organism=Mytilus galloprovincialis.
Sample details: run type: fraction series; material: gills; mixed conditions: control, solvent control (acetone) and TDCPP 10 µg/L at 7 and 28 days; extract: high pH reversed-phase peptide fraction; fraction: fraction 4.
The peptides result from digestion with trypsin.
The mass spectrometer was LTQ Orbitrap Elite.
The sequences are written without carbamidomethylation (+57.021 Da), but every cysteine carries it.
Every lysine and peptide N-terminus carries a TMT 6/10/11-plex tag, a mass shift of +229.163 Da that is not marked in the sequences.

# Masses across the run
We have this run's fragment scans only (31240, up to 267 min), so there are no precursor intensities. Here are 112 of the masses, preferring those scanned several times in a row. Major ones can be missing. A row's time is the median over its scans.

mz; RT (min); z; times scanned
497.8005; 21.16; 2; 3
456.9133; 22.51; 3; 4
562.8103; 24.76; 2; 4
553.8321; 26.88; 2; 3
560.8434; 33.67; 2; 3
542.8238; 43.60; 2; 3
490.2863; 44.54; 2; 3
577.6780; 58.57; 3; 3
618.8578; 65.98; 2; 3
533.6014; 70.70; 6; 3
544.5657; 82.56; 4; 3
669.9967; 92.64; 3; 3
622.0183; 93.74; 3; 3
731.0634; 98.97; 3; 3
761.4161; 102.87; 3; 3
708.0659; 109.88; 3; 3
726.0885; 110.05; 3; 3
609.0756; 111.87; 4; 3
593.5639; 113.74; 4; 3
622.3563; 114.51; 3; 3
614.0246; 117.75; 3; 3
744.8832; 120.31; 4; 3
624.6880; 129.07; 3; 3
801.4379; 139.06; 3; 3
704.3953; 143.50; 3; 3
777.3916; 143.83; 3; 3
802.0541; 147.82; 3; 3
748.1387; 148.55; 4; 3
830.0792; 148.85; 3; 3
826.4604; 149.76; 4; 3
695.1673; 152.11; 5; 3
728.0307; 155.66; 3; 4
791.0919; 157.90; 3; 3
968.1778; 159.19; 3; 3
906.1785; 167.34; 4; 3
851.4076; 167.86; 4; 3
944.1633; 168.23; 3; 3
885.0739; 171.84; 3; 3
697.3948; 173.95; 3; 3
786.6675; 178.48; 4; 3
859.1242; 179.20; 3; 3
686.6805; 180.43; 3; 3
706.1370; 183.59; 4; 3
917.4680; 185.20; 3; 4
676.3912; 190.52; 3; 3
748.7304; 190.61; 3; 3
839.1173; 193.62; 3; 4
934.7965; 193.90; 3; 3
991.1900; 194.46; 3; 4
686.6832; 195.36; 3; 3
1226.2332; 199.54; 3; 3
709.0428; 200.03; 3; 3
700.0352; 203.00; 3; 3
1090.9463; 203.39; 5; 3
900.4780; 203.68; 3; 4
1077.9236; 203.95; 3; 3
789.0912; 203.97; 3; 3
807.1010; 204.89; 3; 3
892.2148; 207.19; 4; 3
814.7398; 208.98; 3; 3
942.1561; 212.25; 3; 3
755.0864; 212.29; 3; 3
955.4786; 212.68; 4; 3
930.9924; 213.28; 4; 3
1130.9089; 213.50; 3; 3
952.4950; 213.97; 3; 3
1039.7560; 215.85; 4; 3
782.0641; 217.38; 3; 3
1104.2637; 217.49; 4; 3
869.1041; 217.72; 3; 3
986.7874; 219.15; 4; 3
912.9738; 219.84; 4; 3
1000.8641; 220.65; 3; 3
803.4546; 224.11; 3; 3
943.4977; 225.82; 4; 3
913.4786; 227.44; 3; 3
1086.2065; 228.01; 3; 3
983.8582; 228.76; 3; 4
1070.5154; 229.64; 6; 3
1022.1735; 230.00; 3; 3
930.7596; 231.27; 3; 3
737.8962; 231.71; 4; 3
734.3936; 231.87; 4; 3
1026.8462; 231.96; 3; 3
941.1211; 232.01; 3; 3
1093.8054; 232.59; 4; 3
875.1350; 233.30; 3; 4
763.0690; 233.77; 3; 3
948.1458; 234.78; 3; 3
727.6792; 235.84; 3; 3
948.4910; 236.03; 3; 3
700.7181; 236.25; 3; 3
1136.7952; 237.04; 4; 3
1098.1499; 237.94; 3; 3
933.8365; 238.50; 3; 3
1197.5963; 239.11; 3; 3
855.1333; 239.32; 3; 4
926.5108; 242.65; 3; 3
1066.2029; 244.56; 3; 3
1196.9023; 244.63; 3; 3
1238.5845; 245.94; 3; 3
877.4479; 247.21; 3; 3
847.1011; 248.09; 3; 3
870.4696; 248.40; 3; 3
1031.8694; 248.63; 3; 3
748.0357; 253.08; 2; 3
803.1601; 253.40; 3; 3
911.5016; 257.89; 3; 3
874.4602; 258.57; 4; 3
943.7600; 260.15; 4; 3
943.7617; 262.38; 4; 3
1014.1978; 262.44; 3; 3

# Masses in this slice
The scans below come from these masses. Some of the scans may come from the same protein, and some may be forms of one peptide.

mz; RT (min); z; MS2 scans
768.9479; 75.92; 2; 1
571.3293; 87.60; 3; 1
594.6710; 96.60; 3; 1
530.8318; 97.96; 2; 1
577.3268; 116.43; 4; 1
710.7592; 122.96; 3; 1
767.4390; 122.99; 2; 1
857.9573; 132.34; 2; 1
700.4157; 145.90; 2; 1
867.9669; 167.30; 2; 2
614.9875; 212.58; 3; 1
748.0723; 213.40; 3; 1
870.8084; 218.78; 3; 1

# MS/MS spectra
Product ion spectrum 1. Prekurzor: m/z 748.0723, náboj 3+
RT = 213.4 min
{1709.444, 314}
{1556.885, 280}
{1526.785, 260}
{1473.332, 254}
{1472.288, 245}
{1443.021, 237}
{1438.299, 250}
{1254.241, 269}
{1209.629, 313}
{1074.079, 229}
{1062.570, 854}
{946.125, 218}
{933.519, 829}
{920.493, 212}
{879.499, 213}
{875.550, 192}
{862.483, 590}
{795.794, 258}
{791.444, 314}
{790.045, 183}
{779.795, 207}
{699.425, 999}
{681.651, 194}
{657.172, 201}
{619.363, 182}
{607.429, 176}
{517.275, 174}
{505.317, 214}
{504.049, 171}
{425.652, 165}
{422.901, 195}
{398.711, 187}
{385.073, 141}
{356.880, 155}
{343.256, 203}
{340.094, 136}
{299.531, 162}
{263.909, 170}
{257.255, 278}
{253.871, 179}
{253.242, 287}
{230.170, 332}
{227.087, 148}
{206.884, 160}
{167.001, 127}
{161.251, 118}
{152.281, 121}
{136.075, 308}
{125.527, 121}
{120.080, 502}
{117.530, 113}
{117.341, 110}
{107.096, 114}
Best hit: LLQDYAEFLETANEK (confidence 0.99)
Annotation: 505.317 y2; 619.363 y3; 791.444 y5; 920.493 y6; 343.256 b1; 699.425 b4; 862.483 b5; 933.519 b6; 1062.570 b7; 1209.629 b8; 1526.785 y11-NH3; 120.080 F immonium; 136.075 Y immonium; 230.170 tag ion

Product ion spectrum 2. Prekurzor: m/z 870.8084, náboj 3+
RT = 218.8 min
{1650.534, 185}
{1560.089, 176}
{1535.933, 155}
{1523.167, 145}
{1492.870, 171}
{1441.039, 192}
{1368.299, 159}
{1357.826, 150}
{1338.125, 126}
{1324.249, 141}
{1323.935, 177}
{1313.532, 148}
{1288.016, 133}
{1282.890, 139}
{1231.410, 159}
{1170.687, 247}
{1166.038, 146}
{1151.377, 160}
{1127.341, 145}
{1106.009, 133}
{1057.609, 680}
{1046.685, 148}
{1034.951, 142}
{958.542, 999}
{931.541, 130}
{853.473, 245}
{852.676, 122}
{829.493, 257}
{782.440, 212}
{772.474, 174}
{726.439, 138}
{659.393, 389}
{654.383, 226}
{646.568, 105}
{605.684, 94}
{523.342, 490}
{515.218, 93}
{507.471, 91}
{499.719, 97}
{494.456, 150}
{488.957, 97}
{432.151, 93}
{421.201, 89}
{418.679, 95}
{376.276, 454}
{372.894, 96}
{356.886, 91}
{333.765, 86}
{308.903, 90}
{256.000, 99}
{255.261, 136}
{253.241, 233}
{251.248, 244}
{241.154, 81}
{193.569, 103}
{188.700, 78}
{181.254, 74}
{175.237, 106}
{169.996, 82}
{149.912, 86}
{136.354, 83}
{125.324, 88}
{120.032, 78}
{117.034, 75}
Best hit: VTTQLGEVLSEEELAQMFK (confidence 0.99)
Annotation: 376.276 y1; 523.342 y2; 654.383 y3; 782.440 y4; 853.473 y5; 659.393 b4; 772.474 b5; 829.493 b6; 958.542 b7; 1057.609 b8; 1170.687 b9

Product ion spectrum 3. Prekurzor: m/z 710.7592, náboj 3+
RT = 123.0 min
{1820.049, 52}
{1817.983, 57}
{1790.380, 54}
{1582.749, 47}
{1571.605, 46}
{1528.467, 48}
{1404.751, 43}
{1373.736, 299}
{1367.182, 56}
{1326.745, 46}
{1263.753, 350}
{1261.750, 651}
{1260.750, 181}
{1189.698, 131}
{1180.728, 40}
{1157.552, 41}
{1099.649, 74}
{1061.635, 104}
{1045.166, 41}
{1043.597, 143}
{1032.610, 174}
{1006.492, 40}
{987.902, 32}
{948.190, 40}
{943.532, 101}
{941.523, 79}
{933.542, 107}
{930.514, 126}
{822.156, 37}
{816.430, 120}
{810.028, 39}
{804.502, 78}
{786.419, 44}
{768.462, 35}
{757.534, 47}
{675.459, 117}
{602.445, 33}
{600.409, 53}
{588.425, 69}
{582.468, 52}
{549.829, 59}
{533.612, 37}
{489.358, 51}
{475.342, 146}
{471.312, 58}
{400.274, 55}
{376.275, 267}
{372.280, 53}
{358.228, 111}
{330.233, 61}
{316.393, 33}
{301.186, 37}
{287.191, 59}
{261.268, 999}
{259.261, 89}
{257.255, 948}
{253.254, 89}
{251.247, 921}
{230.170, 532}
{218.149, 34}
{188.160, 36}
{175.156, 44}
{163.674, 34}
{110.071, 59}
Best hit: GIKPEDVEESIVK (confidence 0.99)
Annotation: 376.275 y1; 475.342 y2; 588.425 y3; 675.459 y4; 804.502 y5; 933.542 y6; 1032.610 y7; 1373.736 y10; 287.191 b1; 400.274 b2; 757.534 b3; 549.829 b6++; 372.280 a2; 230.170 tag ion

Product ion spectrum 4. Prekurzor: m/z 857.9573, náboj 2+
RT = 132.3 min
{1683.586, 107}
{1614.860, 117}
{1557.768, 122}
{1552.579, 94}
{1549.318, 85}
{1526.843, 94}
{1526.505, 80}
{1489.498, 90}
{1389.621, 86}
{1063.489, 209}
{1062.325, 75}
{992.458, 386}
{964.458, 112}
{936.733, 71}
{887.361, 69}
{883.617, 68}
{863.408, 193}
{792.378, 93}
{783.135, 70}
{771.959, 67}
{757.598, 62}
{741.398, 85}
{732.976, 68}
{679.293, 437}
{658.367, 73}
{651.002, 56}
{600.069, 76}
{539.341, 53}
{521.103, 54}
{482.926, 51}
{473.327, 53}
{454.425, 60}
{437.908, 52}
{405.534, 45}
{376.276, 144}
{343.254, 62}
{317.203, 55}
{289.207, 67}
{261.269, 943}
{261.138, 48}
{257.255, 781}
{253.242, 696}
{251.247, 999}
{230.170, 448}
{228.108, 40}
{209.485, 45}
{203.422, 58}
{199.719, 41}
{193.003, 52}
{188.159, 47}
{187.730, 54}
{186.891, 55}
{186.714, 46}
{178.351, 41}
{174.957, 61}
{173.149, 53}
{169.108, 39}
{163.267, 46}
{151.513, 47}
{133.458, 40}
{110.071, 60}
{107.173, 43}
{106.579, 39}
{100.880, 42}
Best hit: SSCDLAEALYK (confidence 0.95)
Annotation: 376.276 y1; 539.341 y2; 317.203 b1; 679.293 b4; 792.378 b5; 863.408 b6; 992.458 b7; 1063.489 b8; 289.207 a1; 964.458 a7; 230.170 tag ion

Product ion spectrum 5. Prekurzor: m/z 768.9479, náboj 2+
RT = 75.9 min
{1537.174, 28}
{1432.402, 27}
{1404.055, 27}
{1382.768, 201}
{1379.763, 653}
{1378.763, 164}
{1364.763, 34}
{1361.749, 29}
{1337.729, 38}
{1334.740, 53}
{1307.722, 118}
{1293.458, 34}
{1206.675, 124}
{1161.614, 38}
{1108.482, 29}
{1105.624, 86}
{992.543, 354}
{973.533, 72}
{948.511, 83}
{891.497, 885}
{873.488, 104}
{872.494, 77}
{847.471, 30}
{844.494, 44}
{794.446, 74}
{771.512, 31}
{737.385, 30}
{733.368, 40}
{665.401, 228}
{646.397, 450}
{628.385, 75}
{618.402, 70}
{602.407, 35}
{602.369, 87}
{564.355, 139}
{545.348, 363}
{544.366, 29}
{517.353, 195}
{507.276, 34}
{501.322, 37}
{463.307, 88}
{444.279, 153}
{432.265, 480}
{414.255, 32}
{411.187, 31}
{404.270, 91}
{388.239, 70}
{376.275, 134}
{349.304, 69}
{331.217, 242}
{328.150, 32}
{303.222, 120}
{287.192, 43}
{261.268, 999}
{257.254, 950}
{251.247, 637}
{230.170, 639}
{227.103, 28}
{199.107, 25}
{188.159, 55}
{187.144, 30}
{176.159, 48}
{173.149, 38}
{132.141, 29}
Best hit: TTITPETTSK (confidence 0.99)
Annotation: 376.275 y1; 463.307 y2; 564.355 y3; 665.401 y4; 794.446 y5; 891.497 y6; 992.543 y7; 1105.624 y8; 1206.675 y9; 331.217 b1; 432.265 b2; 545.348 b3; 646.397 b4; 872.494 b6; 973.533 b7; 1161.614 b9; 873.488 y6-H2O; 414.255 b2-H2O; 628.385 b4-H2O; 303.222 a1; 404.270 a2; 517.353 a3; 618.402 a4; 844.494 a6; 199.107 internal-TP; 227.103 internal-PE; 328.150 internal-TPE; 230.170 tag ion

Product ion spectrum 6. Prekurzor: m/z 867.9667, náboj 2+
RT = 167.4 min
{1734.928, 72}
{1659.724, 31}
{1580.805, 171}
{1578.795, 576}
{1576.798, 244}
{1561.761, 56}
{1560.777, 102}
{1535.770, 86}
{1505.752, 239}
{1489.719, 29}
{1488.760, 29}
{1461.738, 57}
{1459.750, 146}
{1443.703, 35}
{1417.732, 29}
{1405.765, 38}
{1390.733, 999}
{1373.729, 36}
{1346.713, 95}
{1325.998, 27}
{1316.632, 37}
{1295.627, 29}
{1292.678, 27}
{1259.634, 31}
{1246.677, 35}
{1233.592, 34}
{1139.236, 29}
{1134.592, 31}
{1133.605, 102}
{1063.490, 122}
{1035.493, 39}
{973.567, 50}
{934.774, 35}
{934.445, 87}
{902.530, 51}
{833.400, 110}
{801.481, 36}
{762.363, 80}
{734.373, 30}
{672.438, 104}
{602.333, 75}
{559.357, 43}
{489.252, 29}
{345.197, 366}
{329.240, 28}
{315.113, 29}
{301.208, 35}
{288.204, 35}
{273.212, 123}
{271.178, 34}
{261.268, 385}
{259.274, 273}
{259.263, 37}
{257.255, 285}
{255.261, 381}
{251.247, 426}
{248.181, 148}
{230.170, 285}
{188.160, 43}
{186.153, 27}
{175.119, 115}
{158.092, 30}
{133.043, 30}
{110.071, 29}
Best hit: N(+0.98)GSICATELGTLLR (confidence 0.99)
Annotation: 175.119 y1; 288.204 y2; 559.357 y5; 672.438 y6; 801.481 y7; 902.530 y8; 973.567 y9; 1133.605 y10; 1246.677 y11; 1390.733 y13; 345.197 b1; 489.252 b3; 602.333 b4; 762.363 b5; 833.400 b6; 934.445 b7; 1063.490 b8; 1233.592 b10; 158.092 y1-NH3; 271.178 y2-NH3; 1316.632 b11-H2O; 734.373 a5; 1035.493 a8; 1734.928 precursor; 133.043 C(cam) immonium; 230.170 tag ion

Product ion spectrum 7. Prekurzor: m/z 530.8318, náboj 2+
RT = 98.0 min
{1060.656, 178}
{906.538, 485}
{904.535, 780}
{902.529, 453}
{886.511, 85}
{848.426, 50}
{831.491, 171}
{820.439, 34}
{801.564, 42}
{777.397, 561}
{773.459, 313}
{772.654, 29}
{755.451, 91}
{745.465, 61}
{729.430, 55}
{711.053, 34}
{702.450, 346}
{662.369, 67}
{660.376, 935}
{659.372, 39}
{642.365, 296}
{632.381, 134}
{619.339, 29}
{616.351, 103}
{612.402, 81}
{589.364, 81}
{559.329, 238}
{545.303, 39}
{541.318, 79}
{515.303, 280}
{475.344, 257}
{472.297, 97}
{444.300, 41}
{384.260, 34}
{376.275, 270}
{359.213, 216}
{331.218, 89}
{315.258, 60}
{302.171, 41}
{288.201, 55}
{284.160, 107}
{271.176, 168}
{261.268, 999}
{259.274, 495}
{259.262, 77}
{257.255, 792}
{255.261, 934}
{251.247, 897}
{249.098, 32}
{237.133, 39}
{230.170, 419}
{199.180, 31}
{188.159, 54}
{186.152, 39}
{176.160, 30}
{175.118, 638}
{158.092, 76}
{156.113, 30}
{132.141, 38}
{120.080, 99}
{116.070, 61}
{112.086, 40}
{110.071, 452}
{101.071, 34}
Best hit: EISTLLR (confidence 0.65); or EISTIIR (confidence 0.20); or none of these (confidence 0.15)
Annotation (first sequence): 175.118 y1; 288.201 y2; 589.364 y5; 702.450 y6; 359.213 b1; 472.297 b2; 559.329 b3; 660.376 b4; 773.459 b5; 158.092 y1-NH3; 271.176 y2-NH3; 384.260 y3-NH3; 541.318 b3-H2O; 642.365 b4-H2O; 755.451 b5-H2O; 331.218 a1; 444.300 a2; 632.381 a4; 745.465 a5; 1060.656 precursor; 284.160 internal-IST-H2O; 302.171 internal-IST; 112.086 R-NH3 immonium; 230.170 tag ion
Apparently also in the isolation window: IGDFDAQHVK [z=3] - 376.275 y1; 475.344 y2; 515.303 b3; 612.402 y3; 662.369 b4; 777.397 b5

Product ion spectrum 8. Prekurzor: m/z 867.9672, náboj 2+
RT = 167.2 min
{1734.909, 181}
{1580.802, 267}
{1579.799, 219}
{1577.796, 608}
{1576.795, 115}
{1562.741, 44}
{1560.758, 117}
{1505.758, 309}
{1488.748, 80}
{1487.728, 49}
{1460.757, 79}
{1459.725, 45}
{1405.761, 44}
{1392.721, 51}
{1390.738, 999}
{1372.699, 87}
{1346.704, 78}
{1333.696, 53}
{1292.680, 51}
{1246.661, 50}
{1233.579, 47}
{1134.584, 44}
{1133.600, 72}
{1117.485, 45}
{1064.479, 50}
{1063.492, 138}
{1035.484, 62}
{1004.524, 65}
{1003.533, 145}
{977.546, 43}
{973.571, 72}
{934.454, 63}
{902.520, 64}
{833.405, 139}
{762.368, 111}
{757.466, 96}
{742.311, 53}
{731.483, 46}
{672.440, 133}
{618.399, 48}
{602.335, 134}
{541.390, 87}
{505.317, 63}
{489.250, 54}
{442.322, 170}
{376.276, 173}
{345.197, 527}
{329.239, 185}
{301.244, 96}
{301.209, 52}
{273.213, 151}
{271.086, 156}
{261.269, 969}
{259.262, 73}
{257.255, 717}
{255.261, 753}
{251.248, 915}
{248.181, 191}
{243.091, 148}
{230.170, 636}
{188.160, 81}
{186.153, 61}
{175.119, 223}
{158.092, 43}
The same precursor as scan 6 and at about the same time. Recurring here: scan 6's b7, b8, y1, y6, y8, y9, y10 and y13.
Best hit: N(+0.98)GSICATELGTLLR (confidence 0.99)
Annotation: 175.119 y1; 672.440 y6; 902.520 y8; 973.571 y9; 1133.600 y10; 1390.738 y13; 345.197 b1; 489.250 b3; 602.335 b4; 762.368 b5; 833.405 b6; 934.454 b7; 1063.492 b8; 158.092 y1-NH3; 230.170 tag ion

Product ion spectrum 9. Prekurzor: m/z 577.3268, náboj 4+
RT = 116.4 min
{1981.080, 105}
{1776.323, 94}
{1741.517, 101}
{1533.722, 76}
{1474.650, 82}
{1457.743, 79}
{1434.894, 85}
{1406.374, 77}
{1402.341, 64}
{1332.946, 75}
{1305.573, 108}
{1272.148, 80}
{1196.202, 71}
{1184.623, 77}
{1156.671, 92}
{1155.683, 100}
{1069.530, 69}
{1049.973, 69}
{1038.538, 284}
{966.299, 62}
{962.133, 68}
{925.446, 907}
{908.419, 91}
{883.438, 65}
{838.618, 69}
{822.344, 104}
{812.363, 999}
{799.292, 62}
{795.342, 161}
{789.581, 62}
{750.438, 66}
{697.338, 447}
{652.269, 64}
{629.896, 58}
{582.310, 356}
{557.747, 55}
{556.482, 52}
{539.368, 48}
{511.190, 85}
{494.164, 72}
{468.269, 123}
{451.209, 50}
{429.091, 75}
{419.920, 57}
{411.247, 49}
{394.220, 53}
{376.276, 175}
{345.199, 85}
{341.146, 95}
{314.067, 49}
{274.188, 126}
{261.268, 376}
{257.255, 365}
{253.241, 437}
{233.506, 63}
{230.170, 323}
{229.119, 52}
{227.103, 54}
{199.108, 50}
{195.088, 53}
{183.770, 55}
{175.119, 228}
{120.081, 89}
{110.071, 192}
Best hit: DLKPENILLDDNGHVR (confidence 0.99)
Annotation: 175.119 y1; 274.188 y2; 411.247 y3; 468.269 y4; 582.310 y5; 697.338 y6; 812.363 y7; 925.446 y8; 1038.538 y9; 345.199 b1; 1155.683 b6; 394.220 y3-NH3; 795.342 y7-NH3; 908.419 y8-NH3; 195.088 internal-GH; 199.108 internal-PE-CO; 227.103 internal-PE; 229.119 internal-LD; 341.146 internal-PEN; 110.071 H immonium; 230.170 tag ion

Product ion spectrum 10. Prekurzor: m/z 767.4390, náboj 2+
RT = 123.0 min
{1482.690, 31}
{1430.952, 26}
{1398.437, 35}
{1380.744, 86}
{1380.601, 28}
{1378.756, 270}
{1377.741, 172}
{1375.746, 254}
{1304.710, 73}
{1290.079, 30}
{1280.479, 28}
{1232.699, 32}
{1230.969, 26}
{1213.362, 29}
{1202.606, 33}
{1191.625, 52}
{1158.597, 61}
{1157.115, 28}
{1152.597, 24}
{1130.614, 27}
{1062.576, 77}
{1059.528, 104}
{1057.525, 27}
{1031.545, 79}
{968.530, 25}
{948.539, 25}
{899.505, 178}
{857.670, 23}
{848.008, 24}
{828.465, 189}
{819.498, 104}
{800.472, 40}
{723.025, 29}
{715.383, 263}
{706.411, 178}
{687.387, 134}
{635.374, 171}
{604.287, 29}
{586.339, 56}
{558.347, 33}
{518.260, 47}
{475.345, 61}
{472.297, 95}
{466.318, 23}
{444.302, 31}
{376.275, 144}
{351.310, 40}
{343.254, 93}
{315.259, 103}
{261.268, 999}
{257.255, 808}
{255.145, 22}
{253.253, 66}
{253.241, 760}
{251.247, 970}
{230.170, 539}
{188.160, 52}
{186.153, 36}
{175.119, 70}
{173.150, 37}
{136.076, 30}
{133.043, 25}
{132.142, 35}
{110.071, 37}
Best hit: LENELACVK (confidence 0.99)
Annotation: 376.275 y1; 475.345 y2; 635.374 y3; 706.411 y4; 819.498 y5; 948.539 y6; 1062.576 y7; 1191.625 y8; 343.254 b1; 472.297 b2; 586.339 b3; 715.383 b4; 828.465 b5; 899.505 b6; 1059.528 b7; 1158.597 b8; 315.259 a1; 444.302 a2; 558.347 a3; 687.387 a4; 800.472 a5; 1031.545 a7; 1130.614 a8; 133.043 C(cam) immonium; 230.170 tag ion

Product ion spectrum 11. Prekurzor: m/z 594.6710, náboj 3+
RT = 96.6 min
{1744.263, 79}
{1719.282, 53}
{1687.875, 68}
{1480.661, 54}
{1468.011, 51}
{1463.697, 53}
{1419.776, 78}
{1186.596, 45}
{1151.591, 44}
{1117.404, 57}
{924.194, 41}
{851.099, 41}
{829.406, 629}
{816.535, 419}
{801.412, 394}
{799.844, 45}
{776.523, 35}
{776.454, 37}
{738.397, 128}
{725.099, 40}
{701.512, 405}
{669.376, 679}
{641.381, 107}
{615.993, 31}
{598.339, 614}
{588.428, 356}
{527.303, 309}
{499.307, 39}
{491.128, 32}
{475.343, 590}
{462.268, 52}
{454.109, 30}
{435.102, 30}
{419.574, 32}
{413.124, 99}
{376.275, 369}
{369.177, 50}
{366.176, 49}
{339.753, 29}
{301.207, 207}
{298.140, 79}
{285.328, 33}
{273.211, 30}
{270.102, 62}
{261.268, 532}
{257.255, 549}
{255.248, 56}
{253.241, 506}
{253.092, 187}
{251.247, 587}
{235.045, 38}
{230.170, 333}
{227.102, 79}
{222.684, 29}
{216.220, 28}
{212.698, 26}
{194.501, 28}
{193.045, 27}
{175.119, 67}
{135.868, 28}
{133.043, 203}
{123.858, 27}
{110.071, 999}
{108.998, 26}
Best hit: APEAACHDLLVK (confidence 0.99)
Annotation: 376.275 y1; 475.343 y2; 588.428 y3; 701.512 y4; 816.535 y5; 301.207 b1; 527.303 b3; 598.339 b4; 669.376 b5; 829.406 b6; 273.211 a1; 499.307 a3; 641.381 a5; 801.412 a6; 227.102 internal-PE; 253.092 internal-HD; 298.140 internal-PEA; 366.176 internal-HDL; 369.177 internal-PEAA; 413.124 internal-CHD; 110.071 H immonium; 133.043 C(cam) immonium; 230.170 tag ion

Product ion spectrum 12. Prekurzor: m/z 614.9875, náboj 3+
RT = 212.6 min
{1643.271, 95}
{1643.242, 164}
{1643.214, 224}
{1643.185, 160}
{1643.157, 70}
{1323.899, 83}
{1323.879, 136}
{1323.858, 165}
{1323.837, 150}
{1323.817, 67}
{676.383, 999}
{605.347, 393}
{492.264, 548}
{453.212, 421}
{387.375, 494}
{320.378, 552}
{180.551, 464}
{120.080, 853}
Best hit: FDLAPLFTEEEFR (confidence 0.90)
Annotation: 492.264 b2; 605.347 b3; 676.383 b4; 120.080 F immonium

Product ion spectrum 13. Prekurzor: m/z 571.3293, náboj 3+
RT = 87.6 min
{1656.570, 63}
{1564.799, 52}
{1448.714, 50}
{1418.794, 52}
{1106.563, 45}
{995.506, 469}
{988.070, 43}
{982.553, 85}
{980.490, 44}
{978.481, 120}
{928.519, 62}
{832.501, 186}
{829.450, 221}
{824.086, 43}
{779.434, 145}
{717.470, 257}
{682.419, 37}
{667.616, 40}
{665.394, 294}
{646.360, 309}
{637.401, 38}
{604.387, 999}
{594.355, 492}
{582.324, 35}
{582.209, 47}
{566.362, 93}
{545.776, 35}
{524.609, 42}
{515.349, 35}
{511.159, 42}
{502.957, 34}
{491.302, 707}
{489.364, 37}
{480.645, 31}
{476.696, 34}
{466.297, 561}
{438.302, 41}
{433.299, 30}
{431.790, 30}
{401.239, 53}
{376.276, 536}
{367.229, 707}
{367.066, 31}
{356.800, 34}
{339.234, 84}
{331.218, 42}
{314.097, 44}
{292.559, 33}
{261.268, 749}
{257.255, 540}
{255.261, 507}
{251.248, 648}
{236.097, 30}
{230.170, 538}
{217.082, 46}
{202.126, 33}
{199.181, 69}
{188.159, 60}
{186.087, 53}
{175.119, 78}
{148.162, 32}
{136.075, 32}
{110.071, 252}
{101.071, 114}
Best hit: HVQANTDILDK (confidence 0.99)
Annotation: 376.276 y1; 491.302 y2; 604.387 y3; 717.470 y4; 832.501 y5; 367.229 b1; 466.297 b2; 594.355 b3; 665.394 b4; 779.434 b5; 995.506 b7; 978.481 b7-NH3; 339.234 a1; 438.302 a2; 566.362 a3; 637.401 a4; 186.087 internal-AN; 217.082 internal-TD; 101.071 Q immonium; 110.071 H immonium; 230.170 tag ion

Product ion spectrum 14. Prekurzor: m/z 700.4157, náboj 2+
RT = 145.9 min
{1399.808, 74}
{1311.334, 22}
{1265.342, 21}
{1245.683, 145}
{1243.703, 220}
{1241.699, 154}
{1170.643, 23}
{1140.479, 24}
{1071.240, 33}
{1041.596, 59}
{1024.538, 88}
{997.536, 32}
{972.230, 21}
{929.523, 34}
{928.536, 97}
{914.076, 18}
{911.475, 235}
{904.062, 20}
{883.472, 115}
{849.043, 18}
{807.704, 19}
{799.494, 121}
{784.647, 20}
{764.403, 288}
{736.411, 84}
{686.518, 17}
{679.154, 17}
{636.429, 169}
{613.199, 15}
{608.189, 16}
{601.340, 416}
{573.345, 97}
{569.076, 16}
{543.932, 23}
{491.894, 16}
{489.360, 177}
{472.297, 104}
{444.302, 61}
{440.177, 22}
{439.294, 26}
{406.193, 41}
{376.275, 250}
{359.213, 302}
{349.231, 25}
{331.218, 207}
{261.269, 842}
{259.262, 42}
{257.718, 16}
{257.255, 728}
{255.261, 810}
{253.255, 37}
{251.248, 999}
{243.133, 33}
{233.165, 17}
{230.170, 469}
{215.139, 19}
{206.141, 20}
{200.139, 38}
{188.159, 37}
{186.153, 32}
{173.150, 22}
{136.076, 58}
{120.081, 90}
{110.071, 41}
Best hit: EIEYFIK (confidence 0.75); or ELEYFLK (confidence 0.25)
Annotation (first sequence): 376.275 y1; 489.360 y2; 636.429 y3; 799.494 y4; 928.536 y5; 359.213 b1; 472.297 b2; 601.340 b3; 764.403 b4; 911.475 b5; 331.218 a1; 444.302 a2; 573.345 a3; 736.411 a4; 883.472 a5; 120.081 F immonium; 136.076 Y immonium; 230.170 tag ion

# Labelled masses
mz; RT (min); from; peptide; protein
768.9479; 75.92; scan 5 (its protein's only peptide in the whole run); TTITPETTSK; EF-hand domain-containing protein (A0A8B6EQ50) (rests on one peptide)
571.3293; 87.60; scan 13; HVQANTDILDK; Pyridoxal-dependent decarboxylase domain-containing protein 1 (A0A8B6GC89)
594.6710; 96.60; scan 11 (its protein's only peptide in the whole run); APEAACHDLLVK; Death domain-containing protein (A0A3R5Q5S8) (rests on one peptide)
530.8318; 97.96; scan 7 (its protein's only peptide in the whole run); EISTLLR (I or L uncertain); VWFA domain-containing protein (A0A8B6E074) (rests on one peptide)
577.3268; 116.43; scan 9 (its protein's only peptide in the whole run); DLKPENILLDDNGHVR; G protein-coupled receptor kinase (A0A8B6DNJ4) (rests on one peptide)
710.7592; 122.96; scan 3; GIKPEDVEESIVK; Pyridoxal-dependent decarboxylase domain-containing protein 1 (A0A8B6GC89)
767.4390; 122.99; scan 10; LENELACVK; Pyridoxal-dependent decarboxylase domain-containing protein 1 (A0A8B6GC89)
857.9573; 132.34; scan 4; SSCDLAEALYK; Pyridoxal-dependent decarboxylase domain-containing protein 1 (A0A8B6GC89)
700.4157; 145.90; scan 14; EIEYFIK (I or L uncertain); Calmodulin (A0A8B6DUX9)
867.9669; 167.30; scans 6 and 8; N(+0.98)GSICATELGTLLR; Calmodulin (A0A8B6DUX9)
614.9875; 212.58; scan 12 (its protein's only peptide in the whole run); FDLAPLFTEEEFR; glycylpeptide N-tetradecanoyltransferase (A0A8B6H4W7) (rests on one peptide)
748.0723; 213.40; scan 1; LLQDYAEFLETANEK; Nesprin-1 (A0A8B6BKF2)
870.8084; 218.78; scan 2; VTTQLGEVLSEEELAQMFK; Calmodulin (A0A8B6DUX9)

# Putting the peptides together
- Scans 2, 6, 8 and 14: 3 peptides of Calmodulin (MGAL_10B073300, A0A8B6DUX9). These scans cover residues 24-37, 47-53 and 112-130 of its 189 residues.
- Scans 3, 4, 10 and 13: 4 peptides of Pyridoxal-dependent decarboxylase domain-containing protein 1 (MGAL_10B068732, A0A8B6GC89). These scans cover residues 85-95, 440-450, 576-588 and 675-683 of its 883 residues.